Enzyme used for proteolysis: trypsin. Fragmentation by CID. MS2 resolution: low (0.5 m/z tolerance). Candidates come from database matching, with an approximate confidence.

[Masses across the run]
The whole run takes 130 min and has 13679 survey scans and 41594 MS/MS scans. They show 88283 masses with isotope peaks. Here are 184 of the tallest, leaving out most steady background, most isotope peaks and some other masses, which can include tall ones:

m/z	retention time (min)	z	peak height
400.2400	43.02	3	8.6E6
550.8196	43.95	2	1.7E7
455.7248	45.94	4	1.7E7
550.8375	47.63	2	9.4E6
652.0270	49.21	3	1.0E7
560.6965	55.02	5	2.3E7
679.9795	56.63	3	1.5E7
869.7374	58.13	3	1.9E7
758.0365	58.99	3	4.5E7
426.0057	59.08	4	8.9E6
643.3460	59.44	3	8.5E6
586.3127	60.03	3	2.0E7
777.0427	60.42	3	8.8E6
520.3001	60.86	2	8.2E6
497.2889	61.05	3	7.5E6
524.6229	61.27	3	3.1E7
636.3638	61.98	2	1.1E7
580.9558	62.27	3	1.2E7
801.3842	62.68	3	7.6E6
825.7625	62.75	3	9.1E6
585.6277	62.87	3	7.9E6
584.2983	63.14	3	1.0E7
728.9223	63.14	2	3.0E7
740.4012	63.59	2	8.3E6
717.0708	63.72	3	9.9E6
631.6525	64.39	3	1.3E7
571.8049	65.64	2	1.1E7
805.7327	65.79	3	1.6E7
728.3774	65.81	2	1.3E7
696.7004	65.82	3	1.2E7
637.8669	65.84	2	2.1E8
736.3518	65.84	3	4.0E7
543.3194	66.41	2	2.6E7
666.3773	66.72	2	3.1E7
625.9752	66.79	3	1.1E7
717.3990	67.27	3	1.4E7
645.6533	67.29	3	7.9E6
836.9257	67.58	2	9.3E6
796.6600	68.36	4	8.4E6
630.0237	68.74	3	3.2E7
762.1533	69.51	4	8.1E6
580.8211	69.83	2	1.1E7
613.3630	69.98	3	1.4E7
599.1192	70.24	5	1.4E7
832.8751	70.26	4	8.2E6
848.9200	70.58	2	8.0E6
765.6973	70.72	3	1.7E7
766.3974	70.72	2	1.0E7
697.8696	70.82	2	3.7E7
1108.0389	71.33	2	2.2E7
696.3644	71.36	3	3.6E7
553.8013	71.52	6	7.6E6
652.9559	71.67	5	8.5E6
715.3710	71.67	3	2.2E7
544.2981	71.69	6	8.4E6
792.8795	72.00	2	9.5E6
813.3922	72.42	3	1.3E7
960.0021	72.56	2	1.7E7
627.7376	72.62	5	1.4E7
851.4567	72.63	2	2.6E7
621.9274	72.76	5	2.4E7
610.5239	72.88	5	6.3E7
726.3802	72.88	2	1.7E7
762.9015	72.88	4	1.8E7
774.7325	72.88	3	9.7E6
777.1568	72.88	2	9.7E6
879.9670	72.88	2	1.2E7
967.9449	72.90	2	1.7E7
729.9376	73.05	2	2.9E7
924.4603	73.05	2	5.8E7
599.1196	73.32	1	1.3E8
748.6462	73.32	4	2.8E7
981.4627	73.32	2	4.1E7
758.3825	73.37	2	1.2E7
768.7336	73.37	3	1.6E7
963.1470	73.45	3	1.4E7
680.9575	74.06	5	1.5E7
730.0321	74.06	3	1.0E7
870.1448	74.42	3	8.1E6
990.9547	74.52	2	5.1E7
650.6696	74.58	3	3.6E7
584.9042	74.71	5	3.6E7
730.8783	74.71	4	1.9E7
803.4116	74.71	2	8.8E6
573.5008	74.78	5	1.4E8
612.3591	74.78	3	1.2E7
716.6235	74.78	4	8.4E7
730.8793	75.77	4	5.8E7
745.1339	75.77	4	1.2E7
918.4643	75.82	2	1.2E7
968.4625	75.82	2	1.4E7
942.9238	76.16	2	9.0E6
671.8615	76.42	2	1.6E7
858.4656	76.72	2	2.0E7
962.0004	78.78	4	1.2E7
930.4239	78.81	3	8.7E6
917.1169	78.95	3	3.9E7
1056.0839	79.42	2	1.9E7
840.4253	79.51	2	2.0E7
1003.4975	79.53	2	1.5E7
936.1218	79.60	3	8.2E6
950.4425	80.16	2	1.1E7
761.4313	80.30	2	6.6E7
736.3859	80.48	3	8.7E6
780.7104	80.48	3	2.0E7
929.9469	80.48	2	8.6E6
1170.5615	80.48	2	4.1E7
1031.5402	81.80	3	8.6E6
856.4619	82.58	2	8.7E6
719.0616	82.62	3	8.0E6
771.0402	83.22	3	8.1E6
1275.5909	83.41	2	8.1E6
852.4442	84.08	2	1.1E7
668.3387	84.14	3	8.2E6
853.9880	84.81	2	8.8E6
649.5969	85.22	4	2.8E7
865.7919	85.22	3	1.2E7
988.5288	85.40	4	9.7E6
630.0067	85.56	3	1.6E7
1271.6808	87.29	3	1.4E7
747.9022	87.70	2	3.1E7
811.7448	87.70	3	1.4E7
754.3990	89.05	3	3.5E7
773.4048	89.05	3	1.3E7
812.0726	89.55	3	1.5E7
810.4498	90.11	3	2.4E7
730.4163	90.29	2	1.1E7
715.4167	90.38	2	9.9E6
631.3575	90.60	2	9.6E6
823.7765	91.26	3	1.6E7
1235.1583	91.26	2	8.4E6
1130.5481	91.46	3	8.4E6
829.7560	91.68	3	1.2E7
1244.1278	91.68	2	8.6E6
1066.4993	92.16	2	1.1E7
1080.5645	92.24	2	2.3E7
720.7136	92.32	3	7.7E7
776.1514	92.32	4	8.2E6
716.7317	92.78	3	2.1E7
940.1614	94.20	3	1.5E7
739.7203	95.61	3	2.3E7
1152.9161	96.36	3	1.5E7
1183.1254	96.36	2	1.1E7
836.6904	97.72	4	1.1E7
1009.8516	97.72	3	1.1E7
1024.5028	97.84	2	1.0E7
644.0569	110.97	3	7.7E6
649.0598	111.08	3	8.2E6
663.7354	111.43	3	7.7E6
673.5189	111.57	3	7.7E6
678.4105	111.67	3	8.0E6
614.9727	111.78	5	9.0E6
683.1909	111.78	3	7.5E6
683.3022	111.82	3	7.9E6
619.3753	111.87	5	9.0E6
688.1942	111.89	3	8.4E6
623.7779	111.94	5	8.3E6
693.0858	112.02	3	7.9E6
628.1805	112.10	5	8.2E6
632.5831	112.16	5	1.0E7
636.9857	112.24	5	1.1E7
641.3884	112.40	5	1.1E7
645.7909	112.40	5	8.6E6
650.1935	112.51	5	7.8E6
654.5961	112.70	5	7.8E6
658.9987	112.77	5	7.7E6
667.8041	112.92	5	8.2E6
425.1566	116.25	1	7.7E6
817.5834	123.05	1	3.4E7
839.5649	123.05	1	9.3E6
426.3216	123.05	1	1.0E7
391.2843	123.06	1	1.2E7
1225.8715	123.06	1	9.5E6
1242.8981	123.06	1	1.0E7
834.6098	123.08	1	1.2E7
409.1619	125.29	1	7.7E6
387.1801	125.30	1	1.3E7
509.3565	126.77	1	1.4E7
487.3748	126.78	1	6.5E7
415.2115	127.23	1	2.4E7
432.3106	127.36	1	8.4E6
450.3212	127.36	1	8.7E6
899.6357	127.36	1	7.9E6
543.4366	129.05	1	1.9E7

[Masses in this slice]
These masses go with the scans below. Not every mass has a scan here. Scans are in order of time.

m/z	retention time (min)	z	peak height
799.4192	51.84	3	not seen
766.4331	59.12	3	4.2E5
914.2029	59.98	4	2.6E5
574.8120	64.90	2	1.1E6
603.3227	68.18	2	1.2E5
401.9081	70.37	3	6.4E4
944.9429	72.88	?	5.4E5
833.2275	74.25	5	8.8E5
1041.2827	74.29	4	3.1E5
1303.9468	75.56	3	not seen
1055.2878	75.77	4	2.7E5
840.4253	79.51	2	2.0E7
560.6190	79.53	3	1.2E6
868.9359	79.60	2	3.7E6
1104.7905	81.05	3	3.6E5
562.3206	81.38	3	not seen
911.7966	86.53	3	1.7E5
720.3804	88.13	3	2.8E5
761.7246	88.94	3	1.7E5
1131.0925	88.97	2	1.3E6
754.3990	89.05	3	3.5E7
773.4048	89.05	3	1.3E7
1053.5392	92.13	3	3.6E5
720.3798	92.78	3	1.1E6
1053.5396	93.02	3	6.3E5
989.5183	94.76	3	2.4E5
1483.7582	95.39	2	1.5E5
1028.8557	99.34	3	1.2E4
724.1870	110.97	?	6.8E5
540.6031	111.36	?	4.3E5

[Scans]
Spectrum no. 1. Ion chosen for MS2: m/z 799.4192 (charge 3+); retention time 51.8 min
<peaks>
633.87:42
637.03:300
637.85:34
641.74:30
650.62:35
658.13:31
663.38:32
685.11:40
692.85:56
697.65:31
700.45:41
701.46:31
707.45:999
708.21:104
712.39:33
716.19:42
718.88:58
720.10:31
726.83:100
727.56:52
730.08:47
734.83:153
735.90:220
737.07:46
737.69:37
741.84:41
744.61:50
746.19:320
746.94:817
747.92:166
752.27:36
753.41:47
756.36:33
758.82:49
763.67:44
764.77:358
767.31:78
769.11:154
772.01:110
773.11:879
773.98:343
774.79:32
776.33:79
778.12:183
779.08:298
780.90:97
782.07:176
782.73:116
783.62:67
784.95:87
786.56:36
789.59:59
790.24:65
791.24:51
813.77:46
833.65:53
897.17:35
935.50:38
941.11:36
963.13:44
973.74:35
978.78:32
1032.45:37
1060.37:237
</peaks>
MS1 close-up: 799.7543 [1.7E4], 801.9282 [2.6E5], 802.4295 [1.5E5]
Ions assigned: no assignments
ID: no reliable match

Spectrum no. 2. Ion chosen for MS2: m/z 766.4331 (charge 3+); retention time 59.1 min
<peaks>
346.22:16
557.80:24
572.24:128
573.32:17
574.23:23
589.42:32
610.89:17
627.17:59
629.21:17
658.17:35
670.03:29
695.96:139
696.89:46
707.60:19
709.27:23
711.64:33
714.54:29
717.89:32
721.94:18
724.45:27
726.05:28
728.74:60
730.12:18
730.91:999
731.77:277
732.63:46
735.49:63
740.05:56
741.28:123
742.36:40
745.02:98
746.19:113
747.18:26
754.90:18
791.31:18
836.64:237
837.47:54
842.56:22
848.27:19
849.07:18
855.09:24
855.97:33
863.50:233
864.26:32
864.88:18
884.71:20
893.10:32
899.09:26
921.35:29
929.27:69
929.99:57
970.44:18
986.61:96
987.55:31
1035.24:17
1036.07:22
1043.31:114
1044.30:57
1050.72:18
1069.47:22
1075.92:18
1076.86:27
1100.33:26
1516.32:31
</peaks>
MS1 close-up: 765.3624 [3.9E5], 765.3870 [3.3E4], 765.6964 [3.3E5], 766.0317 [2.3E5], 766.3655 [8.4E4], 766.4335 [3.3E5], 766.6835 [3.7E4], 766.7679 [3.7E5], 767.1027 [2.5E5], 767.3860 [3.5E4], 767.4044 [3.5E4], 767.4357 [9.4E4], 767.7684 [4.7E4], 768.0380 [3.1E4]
Ions assigned: 728.74 = y6+ | 741.28 = y14++ | 863.50 = y16++ +KD | 986.61 = b9+ | 711.64 = y6-NH3+ | 987.55 = b9+ iso1
ID: (cam)-VVESTKDLGQDLAGVIAIQRK
Assignment confidence: long shot, 30%

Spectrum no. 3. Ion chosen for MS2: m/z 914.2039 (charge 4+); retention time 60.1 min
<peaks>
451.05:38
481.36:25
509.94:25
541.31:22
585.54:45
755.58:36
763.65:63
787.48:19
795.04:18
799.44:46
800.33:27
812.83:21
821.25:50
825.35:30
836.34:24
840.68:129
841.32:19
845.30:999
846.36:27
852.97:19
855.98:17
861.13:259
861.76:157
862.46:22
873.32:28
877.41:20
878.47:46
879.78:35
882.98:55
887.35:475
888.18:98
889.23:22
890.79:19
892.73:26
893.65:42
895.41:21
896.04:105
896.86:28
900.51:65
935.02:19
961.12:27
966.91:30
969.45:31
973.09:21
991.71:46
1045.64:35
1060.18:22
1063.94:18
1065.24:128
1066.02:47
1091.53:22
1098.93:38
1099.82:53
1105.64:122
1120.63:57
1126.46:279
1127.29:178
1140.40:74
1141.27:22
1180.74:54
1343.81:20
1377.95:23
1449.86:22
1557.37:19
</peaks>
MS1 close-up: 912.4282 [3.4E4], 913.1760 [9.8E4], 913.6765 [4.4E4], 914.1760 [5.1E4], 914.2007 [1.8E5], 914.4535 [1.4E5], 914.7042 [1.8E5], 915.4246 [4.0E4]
Ions assigned: 541.31 = y4+ | 900.51 = y7+ +EDD | 991.71 = y19++ | 1098.93 = y21++ +NT | 1126.46 = y32+++ | 969.45 = b9+ | 861.13 = b25+++
ID: YLPSPAKPDPNLYNTLDLN(deam)GGKGGPGDEDDPLRR isolated at M+1
Assignment confidence: toss-up, 60%

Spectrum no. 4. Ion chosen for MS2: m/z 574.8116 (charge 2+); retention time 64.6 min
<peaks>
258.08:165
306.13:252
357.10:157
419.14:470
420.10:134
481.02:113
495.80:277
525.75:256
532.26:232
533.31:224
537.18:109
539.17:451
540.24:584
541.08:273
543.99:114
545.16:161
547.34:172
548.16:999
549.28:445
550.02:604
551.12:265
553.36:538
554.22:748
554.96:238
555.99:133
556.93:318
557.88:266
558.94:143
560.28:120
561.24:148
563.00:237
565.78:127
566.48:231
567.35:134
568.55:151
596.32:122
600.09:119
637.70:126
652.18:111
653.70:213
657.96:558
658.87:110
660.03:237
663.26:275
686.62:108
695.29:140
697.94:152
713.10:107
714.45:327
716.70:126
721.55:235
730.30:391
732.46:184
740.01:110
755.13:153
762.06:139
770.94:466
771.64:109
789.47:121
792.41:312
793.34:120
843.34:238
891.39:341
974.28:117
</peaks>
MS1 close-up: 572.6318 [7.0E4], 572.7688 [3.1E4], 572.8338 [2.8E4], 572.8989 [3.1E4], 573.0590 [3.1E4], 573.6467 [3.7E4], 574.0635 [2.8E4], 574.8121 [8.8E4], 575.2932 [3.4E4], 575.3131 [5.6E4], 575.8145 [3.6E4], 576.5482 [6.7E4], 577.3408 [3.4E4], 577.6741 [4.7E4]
Ions assigned: 306.13 = y2+ +MR | 419.14 = y3+ +I | 532.26 = y4+ +L | 663.26 = y5+ +M | 792.41 = y6+ +E | 891.39 = y7+ +V | 495.80 = y8++ +V | 258.08 = b3+ +SAV | 357.10 = b4+ +V | 730.30 = b7+ +EML | 843.34 = b8+ +I | 565.78 = p-H2O++ | 420.10 = y3+ iso1 | 793.34 = y6+ iso1
ID: SAVVEMLIMR
Assignment confidence: near certain, 99%

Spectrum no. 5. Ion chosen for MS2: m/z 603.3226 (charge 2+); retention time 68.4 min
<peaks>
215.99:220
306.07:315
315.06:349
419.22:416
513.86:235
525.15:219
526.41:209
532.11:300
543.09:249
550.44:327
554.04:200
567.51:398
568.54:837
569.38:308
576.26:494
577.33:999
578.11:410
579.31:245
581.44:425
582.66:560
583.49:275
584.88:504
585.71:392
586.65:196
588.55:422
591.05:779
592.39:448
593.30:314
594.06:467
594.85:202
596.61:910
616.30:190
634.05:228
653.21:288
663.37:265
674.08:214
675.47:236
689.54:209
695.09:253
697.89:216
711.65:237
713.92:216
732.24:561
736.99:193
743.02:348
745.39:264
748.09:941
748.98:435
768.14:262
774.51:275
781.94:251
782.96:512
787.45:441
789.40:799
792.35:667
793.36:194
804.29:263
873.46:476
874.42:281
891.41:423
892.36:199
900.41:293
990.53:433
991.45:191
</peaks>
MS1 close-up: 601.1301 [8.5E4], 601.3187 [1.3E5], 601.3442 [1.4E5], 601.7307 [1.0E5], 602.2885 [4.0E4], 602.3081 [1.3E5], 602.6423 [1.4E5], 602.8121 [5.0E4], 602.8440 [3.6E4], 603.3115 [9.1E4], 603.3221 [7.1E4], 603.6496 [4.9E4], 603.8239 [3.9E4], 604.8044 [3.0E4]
Compared with scan 4, this peptide measures about 57.02 Da heavier. Shared peaks include that scan's y2+, y3+, y5+, y6+ and y7+. Shifted by that mass: that scan's b3+ to 315.06, b7+ to 787.45, b8+ to 900.41.
Ions assigned: 306.07 = y2+ +MR | 419.22 = y3+ +I | 663.37 = y5+ +ML | 792.35 = y6+ +E | 891.41 = y7+ +V | 990.53 = y8+ +V | 215.99 = b2+ +(cam)-SA | 315.06 = b3+ +V | 787.45 = b7+ | 900.41 = b8+ +I | 525.15 = b5-H2O+ | 594.06 = p-H2O++ | 793.36 = y6+ iso1 | 892.36 = y7+ iso1 | 991.45 = y8+ iso1
ID: (cam)-SAVVEMLIMR
Assignment confidence: toss-up, 50%

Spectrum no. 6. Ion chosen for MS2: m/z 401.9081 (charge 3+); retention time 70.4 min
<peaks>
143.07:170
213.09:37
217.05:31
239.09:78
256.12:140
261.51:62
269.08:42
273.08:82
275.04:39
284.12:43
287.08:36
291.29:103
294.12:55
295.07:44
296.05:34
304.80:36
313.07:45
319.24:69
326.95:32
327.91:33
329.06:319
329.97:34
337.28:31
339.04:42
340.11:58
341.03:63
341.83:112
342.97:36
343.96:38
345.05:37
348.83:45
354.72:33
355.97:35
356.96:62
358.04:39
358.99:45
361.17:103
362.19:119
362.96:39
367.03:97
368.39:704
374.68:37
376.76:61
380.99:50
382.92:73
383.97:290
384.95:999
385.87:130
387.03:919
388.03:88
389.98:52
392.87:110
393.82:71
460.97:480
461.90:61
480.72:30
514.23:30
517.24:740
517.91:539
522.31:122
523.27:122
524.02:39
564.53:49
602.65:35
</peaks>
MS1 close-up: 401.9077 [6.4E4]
Ions assigned: 294.12 = y2+ +FK | 522.31 = y4+ +DL | 460.97 = y7++ +RLE | 517.24 = y8++ +L | 284.12 = b2+ +(cam)-LL | 341.83 = b5++ +RLE | 143.07 = a1+ | 256.12 = a2+
ID: (cam)-LLRLEDLFK
Assignment confidence: likely, 65%

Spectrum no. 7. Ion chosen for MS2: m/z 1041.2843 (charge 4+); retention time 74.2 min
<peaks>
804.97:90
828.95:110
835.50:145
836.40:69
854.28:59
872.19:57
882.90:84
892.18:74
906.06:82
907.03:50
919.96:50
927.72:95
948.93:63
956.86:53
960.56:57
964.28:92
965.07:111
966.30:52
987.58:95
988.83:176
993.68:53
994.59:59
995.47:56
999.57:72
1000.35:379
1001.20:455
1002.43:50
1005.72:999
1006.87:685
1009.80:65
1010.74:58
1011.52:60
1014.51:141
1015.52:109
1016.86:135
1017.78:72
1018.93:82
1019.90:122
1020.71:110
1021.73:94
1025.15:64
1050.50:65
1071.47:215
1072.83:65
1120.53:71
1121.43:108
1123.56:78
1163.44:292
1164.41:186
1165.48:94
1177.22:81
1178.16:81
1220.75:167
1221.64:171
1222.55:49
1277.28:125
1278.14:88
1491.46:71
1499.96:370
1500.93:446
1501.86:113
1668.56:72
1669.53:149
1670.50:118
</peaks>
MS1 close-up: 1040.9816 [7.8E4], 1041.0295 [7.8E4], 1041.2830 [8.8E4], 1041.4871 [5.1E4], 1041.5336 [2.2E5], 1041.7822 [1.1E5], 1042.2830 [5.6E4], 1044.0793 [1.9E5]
Ions assigned: 987.58 = y9+ | 882.90 = y16++ | 1014.51 = y18++ +VY | 1071.47 = y19++ +N | 1120.53 = y20++ +V | 1177.22 = y21++ +L | 1220.75 = y22++ +S | 1499.96 = y27++ | 1000.35 = y27+++ | 1050.50 = b9+ | 1163.44 = b10+ +I | 804.97 = b14++ or y15++ | 1277.28 = b22++ or y23++ | 1164.41 = b10+ iso1
ID: C(cam)RC(cam)TNTISGIPFNSISLVNVYRPGVHC(cam)ADVEVIATLK isolated at M+1
Assignment confidence: very likely, 85%

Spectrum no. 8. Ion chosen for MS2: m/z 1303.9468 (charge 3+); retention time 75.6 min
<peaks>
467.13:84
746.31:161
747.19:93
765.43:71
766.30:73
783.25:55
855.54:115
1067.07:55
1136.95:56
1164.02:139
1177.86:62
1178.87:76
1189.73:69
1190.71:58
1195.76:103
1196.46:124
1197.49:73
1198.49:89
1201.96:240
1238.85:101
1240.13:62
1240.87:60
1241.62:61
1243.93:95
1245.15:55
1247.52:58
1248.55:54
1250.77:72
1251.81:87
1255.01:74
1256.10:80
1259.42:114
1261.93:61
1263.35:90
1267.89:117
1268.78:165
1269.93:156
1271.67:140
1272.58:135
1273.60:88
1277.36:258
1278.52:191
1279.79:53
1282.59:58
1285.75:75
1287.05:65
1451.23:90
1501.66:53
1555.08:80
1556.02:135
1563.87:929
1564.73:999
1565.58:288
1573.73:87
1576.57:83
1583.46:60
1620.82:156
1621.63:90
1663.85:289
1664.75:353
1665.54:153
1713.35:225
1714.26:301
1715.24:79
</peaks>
Ions assigned: 746.31 = y7+ | 855.54 = y15++ | 1196.46 = y21++ | 1240.13 = y22++ +S | 1451.23 = y25++ +C(cam)FN(deam) | 1563.87 = y27++ +PE | 1620.82 = y28++ +L | 1664.75 = y29++ +S | 1714.26 = y30++ +V | 783.25 = b8+ | 467.13 = b5-NH3+ | 765.43 = b8-H2O+ | 1501.66 = b14-NH3+ | 1271.67 = b23-H2O++ | 1573.73 = b28-H2O++ | 747.19 = y7+ iso1
ID: QGANIVSLPEC(cam)FN(deam)SPYGTTYFPDYAEKIPGESTQK
Assignment confidence: likely, 70%
Not ruled out: QGANIVSLPEC(cam)FNSPYGTTYFPDYAEKIPGESTQK isolated at M+1 - long shot, 10%
A deamidated peptide is hard to tell from a heavier isotope of the unmodified one.

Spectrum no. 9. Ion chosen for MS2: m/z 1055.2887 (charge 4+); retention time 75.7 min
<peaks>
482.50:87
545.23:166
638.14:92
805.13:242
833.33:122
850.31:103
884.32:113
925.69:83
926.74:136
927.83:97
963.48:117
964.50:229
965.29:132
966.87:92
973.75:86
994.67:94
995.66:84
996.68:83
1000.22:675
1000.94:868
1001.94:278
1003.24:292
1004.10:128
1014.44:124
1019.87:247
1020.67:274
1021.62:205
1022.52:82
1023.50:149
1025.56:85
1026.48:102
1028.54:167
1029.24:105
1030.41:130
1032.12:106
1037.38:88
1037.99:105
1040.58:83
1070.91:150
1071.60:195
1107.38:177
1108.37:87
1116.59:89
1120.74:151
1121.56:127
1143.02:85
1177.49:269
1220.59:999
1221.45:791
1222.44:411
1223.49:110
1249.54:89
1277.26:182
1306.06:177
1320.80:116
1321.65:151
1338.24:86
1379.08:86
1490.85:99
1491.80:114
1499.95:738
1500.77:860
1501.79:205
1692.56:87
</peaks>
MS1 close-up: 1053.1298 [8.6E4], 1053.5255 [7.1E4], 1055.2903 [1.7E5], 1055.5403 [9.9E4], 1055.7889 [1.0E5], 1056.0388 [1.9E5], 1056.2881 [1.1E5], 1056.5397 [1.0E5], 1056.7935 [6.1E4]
Ions assigned: 545.23 = y5+ | 805.13 = y15++ | 964.50 = y17++ +YR | 1014.44 = y18++ +V | 1070.91 = y19++ +N | 1120.74 = y20++ +V | 1177.49 = y21++ +L | 1277.26 = y23++ +IS | 1320.80 = y24++ +S | 1499.95 = y27++ +PFN | 1000.22 = y27+++ | 1037.99 = y28+++ +I | 850.31 = b6+ | 963.48 = b7+ +I | 1107.38 = b9+ +SG | 1306.06 = b22++ | 1500.77 = b26++ | 1000.94 = b26+++ | 1040.58 = y10-H2O+ | 1030.41 = b18-H2O++ | 833.33 = b14++ or b6-NH3+ | 1220.59 = y22++ or b10+ | 1108.37 = b9+ iso1
ID: (cam)-C(cam)RC(cam)TNTISGIPFNSISLVNVYRPGVHC(cam)ADVEVIATLK
Assignment confidence: long shot, 35%

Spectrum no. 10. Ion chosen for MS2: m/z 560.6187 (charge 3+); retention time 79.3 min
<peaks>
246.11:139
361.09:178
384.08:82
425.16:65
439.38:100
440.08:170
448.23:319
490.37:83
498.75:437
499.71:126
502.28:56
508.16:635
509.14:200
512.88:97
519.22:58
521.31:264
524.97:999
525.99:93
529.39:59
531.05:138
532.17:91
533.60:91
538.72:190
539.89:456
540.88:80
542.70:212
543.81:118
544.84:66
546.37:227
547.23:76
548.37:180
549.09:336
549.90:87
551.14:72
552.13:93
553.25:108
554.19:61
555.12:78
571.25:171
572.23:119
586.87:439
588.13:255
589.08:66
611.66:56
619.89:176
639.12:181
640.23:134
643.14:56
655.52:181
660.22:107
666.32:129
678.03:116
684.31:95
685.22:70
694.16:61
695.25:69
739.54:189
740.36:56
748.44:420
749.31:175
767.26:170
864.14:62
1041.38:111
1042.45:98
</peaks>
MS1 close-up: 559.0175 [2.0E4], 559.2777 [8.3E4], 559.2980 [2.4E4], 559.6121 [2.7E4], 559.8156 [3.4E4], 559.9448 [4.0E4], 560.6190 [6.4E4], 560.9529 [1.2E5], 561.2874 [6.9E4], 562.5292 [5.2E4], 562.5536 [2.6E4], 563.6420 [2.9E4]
Ions assigned: 246.11 = y2+ +AR | 361.09 = y3+ +D | 508.16 = y4+ +F | 639.12 = y5+ +M | 767.26 = y6+ +Q | 448.23 = y7++ +Q | 498.75 = y8++ +T | 555.12 = y9++ +L | 619.89 = y10++ +E | 655.52 = y11++ +A | 748.44 = y13++ +SV | 571.25 = b6+ | 684.31 = b7+ +L | 521.31 = b10++ +TQQ | 586.87 = b11++ +M | 660.22 = b12++ +F | 546.37 = y9-H2O++ | 553.25 = b6-H2O+ | 666.32 = b7-H2O+ | 384.08 = y6++ or b8-H2O++ | 509.14 = y4+ iso1
ID: ALSVAELTQQMFDAR
Assignment confidence: near certain, 99%

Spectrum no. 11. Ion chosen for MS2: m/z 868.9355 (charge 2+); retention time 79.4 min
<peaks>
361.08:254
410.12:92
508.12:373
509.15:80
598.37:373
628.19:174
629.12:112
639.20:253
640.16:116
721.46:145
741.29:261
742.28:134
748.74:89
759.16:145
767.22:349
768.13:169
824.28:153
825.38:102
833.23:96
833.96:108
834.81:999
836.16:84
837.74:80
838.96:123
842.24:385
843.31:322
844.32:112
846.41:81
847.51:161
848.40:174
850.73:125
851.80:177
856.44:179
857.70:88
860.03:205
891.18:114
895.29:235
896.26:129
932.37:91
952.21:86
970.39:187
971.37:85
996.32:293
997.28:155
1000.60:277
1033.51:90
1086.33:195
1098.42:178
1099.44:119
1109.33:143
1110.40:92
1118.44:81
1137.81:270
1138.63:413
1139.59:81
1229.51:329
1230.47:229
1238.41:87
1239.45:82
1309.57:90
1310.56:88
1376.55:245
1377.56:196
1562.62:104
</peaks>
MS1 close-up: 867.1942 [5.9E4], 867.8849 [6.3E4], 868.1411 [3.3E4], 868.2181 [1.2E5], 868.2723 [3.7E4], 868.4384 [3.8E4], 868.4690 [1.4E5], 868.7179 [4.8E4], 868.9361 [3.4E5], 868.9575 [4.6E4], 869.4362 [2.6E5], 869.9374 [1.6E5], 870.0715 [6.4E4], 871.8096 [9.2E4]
Relative to scan 10, the neutral mass is about 57.02 Da heavier. Recurring here: scan 10's y3+, y4+, y5+ and y6+. Moved by the same mass: scan 10's b6+ to 628.19, b7+ to 741.29.
Ions assigned: 361.08 = y3+ +DAR | 508.12 = y4+ +F | 639.20 = y5+ +M | 767.22 = y6+ +Q | 895.29 = y7+ +Q | 996.32 = y8+ +T | 1109.33 = y9+ +L | 1238.41 = y10+ +E | 1309.57 = y11+ +A | 628.19 = b6+ | 741.29 = b7+ +L | 842.24 = b8+ +T | 970.39 = b9+ +Q | 1098.42 = b10+ +Q | 1229.51 = b11+ +M | 1376.55 = b12+ +F | 1562.62 = b14+ +DA | 410.12 = b4-H2O+ | 824.28 = b8-H2O+ | 860.03 = p-H2O++ | 509.15 = y4+ iso1 | 640.16 = y5+ iso1 | 742.28 = b7+ iso1 | 768.13 = y6+ iso1 | 825.38 = b8-H2O+ iso1 | 896.26 = y7+ iso1 | 971.37 = b9+ iso1 | 997.28 = y8+ iso1 | 1099.44 = b10+ iso1 | 1110.40 = y9+ iso1 | 1230.47 = b11+ iso1 | 1239.45 = y10+ iso1 | 1310.56 = y11+ iso1 | 1377.56 = b12+ iso1
ID: (cam)-ALSVAELTQQMFDAR
Assignment confidence: likely, 75%

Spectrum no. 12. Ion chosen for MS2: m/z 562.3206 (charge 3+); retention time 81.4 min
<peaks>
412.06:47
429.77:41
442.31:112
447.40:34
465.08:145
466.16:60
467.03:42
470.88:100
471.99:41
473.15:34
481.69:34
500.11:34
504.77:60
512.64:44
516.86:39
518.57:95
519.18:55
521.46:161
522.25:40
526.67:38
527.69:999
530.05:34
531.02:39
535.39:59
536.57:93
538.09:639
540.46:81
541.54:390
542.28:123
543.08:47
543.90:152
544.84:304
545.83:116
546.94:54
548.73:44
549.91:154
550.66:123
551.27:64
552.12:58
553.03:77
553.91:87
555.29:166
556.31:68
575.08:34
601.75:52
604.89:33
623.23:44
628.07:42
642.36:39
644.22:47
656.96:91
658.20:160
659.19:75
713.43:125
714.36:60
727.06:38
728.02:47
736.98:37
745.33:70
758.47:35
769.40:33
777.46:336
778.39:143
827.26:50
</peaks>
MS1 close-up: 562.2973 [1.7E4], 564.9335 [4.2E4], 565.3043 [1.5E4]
Ions assigned: 745.33 = y6+ | 470.88 = b8++ | 521.46 = b9++ +T | 656.96 = b11++ +DR | 713.43 = b12++ +L | 777.46 = b13++ +Q
ID: LTQELEILTDRLQL
Assignment confidence: near certain, 99%

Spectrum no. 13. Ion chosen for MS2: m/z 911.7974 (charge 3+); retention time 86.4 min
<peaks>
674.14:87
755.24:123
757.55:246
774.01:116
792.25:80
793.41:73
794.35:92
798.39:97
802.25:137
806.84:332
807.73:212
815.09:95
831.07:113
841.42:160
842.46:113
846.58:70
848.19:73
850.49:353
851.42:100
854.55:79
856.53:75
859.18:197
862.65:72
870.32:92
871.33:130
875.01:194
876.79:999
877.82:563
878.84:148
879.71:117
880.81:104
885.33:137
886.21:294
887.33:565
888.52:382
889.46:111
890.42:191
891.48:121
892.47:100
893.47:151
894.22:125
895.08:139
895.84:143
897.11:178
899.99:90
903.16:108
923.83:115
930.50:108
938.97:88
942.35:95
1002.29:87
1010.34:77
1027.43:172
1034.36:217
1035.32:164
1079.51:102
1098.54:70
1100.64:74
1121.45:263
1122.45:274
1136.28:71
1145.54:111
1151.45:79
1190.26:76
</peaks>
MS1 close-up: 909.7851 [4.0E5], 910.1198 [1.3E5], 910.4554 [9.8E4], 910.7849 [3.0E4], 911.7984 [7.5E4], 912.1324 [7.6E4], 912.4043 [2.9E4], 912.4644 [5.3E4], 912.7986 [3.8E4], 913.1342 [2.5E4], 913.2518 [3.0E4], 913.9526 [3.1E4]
Ions assigned: 887.33 = y9+ | 1034.36 = y10+ +F | 1121.45 = y11+ +S | 1122.45 = b10+ | 757.55 = b13++ +EFD | 850.49 = b15++ +VS | 923.83 = b16++ +F | 1079.51 = b19++ +PDV | 1136.28 = b20++ +I | 806.84 = b14++ or y15++ | 888.52 = y9+ iso1 | 1035.32 = y10+ iso1
ID: NPDQRGDLLIEFDVSFPDVISAASK
Assignment confidence: very likely, 90%

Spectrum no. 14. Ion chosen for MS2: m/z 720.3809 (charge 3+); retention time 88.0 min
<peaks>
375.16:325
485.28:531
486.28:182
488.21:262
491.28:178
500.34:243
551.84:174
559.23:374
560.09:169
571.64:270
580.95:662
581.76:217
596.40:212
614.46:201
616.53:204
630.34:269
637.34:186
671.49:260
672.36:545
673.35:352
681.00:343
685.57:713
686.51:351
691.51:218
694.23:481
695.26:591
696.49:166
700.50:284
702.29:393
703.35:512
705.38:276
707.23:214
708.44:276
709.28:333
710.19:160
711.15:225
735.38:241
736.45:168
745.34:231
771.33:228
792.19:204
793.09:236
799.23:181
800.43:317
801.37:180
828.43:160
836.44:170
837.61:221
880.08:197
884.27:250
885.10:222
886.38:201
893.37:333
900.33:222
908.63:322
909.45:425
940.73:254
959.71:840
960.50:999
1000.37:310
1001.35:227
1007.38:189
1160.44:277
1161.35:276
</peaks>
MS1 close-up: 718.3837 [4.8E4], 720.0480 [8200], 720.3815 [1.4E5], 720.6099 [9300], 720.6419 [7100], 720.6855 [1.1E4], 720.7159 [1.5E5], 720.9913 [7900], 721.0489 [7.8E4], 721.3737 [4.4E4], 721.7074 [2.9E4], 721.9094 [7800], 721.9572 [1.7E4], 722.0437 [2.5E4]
Ions assigned: 375.16 = y3+ +LDK | 488.21 = y4+ +L | 559.23 = y5+ +A | 672.36 = y6+ +L | 886.38 = y8+ +DV | 1000.37 = y9+ +N | 1160.44 = y10+ +C(cam) | 580.95 = y10++ | 630.34 = y11++ +V | 681.00 = y12++ +T | 745.34 = y13++ +E | 799.23 = b6+ | 900.33 = b7+ +T | 500.34 = b8++ +V | 637.34 = b10++ +C(cam)N | 695.26 = b11++ +D | 836.44 = b14++ +VLA | 893.37 = b15++ +L | 1007.38 = b17++ +LD | 735.38 = b12-H2O++ | 771.33 = y7+ or a6+ | 560.09 = y5+ iso1 | 1001.35 = y9+ iso1
ID: (cam)-IEKELETVC(cam)NDVLALLDK
Assignment confidence: toss-up, 40%
Not ruled out: IE(cam)KELETVC(cam)NDVLALLDK - long shot, 10%; IEKE(cam)LETVC(cam)NDVLALLDK - long shot, 10%; IEKELE(cam)TVC(cam)NDVLALLDK - long shot, 10%
Positional isomers that this scan does not fully resolve.

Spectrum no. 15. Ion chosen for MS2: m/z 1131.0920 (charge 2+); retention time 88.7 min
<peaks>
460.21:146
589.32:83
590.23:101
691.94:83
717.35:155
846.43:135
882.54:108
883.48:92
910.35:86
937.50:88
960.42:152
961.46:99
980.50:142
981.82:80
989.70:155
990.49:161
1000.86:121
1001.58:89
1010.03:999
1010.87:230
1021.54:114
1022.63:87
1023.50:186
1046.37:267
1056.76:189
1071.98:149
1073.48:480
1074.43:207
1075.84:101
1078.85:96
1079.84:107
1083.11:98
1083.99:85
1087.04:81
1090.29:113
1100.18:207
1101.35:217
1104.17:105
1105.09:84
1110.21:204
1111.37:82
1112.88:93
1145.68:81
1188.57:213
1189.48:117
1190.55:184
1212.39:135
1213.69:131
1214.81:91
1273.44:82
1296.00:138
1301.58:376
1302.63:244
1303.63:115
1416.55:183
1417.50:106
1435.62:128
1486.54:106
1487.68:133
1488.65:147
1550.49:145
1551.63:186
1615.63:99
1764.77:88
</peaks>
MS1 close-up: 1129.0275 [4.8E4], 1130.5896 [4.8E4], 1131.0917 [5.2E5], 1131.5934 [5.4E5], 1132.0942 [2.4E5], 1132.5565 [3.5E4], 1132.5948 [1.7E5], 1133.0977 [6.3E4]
Ions assigned: 460.21 = y4+ | 589.32 = y5+ +E | 717.35 = y6+ +K | 846.43 = y7+ +E | 1301.58 = y11+ | 1416.55 = y12+ +D | 1487.68 = y13+ +A | 1615.63 = y14+ +Q | 989.70 = y17++ +SQF | 960.42 = b9+ | 1073.48 = y9+ or b10+ | 1188.57 = y10+ or b11+ | 961.46 = b9+ iso1 | 1417.50 = y12+ iso1 | 1488.65 = y13+ iso1
ID: AVLSQFQADLDNLEKEITAR
Assignment confidence: near certain, 99%

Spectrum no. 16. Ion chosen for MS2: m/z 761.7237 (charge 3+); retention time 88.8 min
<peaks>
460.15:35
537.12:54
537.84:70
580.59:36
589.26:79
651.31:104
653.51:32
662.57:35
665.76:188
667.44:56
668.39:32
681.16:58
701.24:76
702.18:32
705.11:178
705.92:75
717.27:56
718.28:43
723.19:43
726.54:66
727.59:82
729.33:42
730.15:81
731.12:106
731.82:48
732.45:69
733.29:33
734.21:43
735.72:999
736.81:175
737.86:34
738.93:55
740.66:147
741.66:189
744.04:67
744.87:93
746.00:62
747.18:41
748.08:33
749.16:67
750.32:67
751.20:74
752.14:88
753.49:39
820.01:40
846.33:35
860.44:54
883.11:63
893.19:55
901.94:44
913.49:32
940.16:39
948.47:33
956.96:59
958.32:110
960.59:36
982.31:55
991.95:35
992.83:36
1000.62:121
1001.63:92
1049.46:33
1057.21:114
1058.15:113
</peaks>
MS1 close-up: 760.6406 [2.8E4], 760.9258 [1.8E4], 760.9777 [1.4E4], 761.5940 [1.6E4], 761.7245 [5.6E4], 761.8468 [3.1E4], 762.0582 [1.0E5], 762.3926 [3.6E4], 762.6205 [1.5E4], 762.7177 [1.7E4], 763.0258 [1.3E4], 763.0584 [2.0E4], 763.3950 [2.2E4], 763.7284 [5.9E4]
Ions assigned: no assignments
ID: none found

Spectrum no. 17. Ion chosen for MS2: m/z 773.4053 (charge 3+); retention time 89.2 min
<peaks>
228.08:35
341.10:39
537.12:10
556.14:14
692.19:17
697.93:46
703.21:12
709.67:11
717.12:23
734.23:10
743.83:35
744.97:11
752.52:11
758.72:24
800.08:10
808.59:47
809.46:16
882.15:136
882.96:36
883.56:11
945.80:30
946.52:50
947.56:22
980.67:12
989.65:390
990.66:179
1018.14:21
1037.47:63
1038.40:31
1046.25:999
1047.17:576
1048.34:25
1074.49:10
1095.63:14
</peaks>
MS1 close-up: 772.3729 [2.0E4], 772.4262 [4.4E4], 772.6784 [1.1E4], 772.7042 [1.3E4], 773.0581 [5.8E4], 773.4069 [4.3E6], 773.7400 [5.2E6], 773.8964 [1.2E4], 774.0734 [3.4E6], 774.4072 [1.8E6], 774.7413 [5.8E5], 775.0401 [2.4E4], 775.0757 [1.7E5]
Ions assigned: 717.12 = y6+ | 808.59 = y14++ | 882.15 = y15++ +F | 945.80 = y16++ +Q | 989.65 = y17++ +S | 1046.25 = y18++ +L | 697.93 = y18+++ | 341.10 = b3+ +(cam)-AVL
ID: (cam)-AVLSQFQADLDNLEKEITAR
Assignment confidence: long shot, 35%

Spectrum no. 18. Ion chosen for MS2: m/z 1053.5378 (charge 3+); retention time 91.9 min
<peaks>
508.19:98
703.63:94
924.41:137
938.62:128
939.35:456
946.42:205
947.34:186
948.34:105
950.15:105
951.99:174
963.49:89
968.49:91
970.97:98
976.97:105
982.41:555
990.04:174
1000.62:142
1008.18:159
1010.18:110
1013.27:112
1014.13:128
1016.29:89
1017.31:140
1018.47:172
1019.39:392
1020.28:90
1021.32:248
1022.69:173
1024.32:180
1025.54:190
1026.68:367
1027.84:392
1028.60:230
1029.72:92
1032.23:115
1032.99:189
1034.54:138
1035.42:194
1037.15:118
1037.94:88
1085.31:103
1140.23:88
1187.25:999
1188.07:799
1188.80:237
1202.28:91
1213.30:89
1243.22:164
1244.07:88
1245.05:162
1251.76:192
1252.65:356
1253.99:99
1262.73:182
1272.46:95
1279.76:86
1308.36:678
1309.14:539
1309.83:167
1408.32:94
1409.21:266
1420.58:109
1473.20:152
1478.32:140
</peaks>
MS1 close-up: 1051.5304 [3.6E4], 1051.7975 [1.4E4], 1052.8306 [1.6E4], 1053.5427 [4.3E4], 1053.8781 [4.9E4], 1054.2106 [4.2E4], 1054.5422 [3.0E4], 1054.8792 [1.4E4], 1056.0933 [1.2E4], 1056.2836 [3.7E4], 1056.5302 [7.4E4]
Ions assigned: 1187.25 = y21++ | 1251.76 = y22++ +E | 1308.36 = y23++ +L | 1408.32 = y25++ +SI | 939.35 = y25+++ | 1473.20 = y26++ +E | 1309.83 = b12+ | 1478.32 = b26++ | 1140.23 = b20-H2O++ | 982.41 = b9+ or y26+++
ID: TIESILEPVAQQISH(cam)LVIMHEEGEVDGK
Assignment confidence: long shot, 30%

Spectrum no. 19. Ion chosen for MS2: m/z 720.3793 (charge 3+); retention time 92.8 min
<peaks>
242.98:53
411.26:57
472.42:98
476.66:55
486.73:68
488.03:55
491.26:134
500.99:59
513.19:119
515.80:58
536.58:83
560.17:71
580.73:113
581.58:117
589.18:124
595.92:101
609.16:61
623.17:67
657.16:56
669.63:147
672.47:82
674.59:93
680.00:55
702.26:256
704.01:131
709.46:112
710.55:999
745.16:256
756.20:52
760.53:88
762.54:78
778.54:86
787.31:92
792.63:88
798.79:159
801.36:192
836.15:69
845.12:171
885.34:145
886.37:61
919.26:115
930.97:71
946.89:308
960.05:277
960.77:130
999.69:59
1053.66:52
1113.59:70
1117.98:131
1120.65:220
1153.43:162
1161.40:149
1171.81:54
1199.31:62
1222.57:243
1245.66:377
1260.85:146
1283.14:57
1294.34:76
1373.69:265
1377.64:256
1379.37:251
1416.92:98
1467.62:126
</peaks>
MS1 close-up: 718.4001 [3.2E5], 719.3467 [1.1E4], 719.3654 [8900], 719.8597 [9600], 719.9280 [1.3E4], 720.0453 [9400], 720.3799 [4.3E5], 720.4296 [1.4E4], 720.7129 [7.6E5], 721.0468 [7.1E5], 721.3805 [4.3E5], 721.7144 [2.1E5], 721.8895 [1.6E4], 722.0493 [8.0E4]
Ions assigned: 672.47 = y6+ | 500.99 = y9++ +NDV | 930.97 = y16++ | 999.69 = b8+ | 801.36 = b13++ | 411.26 = b3-NH3+ | 1245.66 = a10+ | 580.73 = y10++ or b9++
ID: (cam)-IEKELETVC(cam)NDVLALLDK
Assignment confidence: long shot, 30%

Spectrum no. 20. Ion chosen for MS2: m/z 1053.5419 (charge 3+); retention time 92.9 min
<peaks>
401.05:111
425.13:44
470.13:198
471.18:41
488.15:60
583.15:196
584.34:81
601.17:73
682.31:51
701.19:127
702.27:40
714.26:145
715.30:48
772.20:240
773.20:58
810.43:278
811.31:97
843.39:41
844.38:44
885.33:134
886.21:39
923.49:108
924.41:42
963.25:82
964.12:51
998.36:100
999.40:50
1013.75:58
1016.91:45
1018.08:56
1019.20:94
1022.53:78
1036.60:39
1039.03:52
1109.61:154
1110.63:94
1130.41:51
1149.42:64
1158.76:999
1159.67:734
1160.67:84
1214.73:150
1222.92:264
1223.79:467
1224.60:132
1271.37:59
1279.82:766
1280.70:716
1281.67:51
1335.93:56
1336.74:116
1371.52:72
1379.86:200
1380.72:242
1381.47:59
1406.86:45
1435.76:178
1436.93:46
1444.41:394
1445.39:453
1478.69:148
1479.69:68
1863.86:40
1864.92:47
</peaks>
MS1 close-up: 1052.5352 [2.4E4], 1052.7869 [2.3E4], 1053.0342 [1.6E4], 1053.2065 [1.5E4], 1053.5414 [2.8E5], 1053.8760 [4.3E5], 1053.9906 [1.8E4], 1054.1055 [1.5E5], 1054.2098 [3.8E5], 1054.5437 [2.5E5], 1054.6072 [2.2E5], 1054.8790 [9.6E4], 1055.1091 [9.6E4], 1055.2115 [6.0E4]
Ions assigned: 1130.41 = y10+ | 1158.76 = y21++ | 1222.92 = y22++ +E | 1279.82 = y23++ +L | 1379.86 = y25++ +SI | 1444.41 = y26++ +E | 963.25 = y26+++ | 401.05 = b3+ +(cam)-TIE | 488.15 = b4+ +S | 601.17 = b5+ +I | 714.26 = b6+ +L | 843.39 = b7+ +E | 1478.69 = b26++ | 844.38 = y8-H2O+ | 885.33 = y24-H2O+++ | 470.13 = b4-H2O+ | 471.18 = b4-H2O+ iso1
ID: (cam)-TIESILEPVAQQISHLVIMHEEGEVDGK
Assignment confidence: likely, 70%

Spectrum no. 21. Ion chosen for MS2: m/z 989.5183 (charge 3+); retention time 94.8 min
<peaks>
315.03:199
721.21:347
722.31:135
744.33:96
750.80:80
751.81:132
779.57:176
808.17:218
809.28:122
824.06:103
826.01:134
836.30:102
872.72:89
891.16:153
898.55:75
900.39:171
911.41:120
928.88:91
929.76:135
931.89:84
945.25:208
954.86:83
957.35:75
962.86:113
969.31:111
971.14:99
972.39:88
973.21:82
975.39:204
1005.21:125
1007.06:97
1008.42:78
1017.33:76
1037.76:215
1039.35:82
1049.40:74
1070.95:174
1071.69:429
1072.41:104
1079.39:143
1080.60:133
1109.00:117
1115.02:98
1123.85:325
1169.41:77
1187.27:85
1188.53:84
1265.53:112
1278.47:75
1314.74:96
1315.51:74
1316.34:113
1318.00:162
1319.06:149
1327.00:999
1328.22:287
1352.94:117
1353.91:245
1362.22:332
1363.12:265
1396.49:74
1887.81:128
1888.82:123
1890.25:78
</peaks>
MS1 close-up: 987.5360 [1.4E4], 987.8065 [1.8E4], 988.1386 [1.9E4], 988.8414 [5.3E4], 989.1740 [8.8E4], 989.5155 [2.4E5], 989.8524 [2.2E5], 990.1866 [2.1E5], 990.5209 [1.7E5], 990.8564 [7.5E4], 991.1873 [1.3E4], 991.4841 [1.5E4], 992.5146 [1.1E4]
Ions assigned: no assignments
ID: none found

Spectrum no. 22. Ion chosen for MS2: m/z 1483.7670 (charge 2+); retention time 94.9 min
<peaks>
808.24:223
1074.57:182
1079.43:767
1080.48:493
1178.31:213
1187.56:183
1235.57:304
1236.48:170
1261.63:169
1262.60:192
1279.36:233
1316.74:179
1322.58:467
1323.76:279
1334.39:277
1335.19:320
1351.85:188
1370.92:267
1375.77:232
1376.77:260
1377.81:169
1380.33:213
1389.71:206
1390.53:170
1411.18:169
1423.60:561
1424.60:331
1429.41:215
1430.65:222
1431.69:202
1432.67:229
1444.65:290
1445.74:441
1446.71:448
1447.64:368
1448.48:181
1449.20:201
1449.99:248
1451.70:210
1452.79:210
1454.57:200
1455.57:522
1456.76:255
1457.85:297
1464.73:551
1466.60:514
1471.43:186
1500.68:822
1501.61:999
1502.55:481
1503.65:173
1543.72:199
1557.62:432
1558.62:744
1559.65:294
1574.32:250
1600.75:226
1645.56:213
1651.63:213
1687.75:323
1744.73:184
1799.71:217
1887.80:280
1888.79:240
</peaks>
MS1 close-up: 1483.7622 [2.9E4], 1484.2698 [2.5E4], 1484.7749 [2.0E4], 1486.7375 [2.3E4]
Ions assigned: 808.24 = y8+ | 1079.43 = y11+ +GTL | 1235.57 = y13+ +GV | 1322.58 = y14+ +S | 1423.60 = y15+ +T | 1651.63 = y17+ +DL | 1430.65 = b14+ | 1543.72 = b15+ +L | 1887.80 = b19+ | 1080.48 = y11+ iso1 | 1236.48 = y13+ iso1 | 1323.76 = y14+ iso1 | 1424.60 = y15+ iso1 | 1431.69 = b14+ iso1 | 1888.79 = b19+ iso1
ID: (cam)-LGAPISSGLSDLFDLTSGVGTLSGSYVAPK
Assignment confidence: long shot, 35%

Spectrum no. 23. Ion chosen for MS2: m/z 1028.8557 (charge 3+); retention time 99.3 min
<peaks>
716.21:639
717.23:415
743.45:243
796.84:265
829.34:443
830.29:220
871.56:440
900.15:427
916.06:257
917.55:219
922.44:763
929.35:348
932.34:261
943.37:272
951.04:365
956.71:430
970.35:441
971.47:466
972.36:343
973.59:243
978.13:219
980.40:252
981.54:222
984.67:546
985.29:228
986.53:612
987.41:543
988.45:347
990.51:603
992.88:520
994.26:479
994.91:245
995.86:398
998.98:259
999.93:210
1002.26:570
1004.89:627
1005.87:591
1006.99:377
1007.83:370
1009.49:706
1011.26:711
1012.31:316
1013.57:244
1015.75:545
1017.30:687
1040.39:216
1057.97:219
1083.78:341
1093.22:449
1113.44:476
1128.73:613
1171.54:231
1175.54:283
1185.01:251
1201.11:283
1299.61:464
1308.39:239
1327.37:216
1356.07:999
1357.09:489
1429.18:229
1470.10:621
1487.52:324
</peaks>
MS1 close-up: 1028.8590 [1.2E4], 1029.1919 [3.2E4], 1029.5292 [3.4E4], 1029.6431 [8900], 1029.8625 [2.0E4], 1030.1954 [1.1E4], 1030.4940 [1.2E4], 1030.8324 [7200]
Ions assigned: 716.21 = y6+ | 829.34 = y7+ +L | 971.47 = y9+ +AA | 986.53 = y19++ | 1171.54 = y23++ | 929.35 = b9+ | 1113.44 = b11+ +LA | 1057.97 = b21++ | 1093.22 = b22++ +A | 1128.73 = b23++ +A | 1185.01 = b24++ +L | 1356.07 = b27++ +NNL | 1470.10 = b29++ +EV | 743.45 = b15++ or b7+ | 943.37 = b19++ or y18++ | 830.29 = y7+ iso1 | 972.36 = y9+ iso1
ID: (cam)-LTLSGDVGELASGDLGLDDLDAALNNLEVK
Assignment confidence: long shot, 35%

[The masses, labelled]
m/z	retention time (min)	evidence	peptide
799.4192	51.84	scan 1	unknown
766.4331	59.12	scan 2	(cam)-VVESTKDLGQDLAGVIAIQRK (only a guess)
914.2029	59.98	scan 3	YLPSPAKPDPNLYNTLDLN(deam)GGKGGPGDEDDPLRR isolated at M+1 (uncertain)
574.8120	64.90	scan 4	SAVVEMLIMR
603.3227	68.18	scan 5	(cam)-SAVVEMLIMR (uncertain)
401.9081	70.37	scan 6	(cam)-LLRLEDLFK (uncertain)
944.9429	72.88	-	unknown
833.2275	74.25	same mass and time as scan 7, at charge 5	C(cam)RC(cam)TNTISGIPFNSISLVNVYRPGVHC(cam)ADVEVIATLK isolated at M+1
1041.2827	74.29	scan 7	C(cam)RC(cam)TNTISGIPFNSISLVNVYRPGVHC(cam)ADVEVIATLK isolated at M+1
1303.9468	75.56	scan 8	QGANIVSLPEC(cam)FN(deam)SPYGTTYFPDYAEKIPGESTQK (uncertain)
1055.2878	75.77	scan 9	(cam)-C(cam)RC(cam)TNTISGIPFNSISLVNVYRPGVHC(cam)ADVEVIATLK (only a guess)
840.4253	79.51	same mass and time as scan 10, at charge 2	ALSVAELTQQMFDAR
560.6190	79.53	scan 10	ALSVAELTQQMFDAR
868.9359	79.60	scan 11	(cam)-ALSVAELTQQMFDAR (uncertain)
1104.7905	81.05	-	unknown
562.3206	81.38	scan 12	LTQELEILTDRLQL
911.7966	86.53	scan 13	NPDQRGDLLIEFDVSFPDVISAASK
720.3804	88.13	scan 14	(cam)-IEKELETVC(cam)NDVLALLDK (only a guess)
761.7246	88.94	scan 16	unknown
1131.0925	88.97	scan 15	AVLSQFQADLDNLEKEITAR
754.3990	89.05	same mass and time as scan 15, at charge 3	AVLSQFQADLDNLEKEITAR
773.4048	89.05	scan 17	(cam)-AVLSQFQADLDNLEKEITAR (only a guess)
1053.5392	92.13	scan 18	TIESILEPVAQQISH(cam)LVIMHEEGEVDGK (only a guess)
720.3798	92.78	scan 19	(cam)-IEKELETVC(cam)NDVLALLDK (only a guess)
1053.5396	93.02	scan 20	(cam)-TIESILEPVAQQISHLVIMHEEGEVDGK (uncertain)
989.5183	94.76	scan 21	unknown
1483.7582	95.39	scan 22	(cam)-LGAPISSGLSDLFDLTSGVGTLSGSYVAPK (only a guess)
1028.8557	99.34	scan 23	(cam)-LTLSGDVGELASGDLGLDDLDAALNNLEVK (only a guess)
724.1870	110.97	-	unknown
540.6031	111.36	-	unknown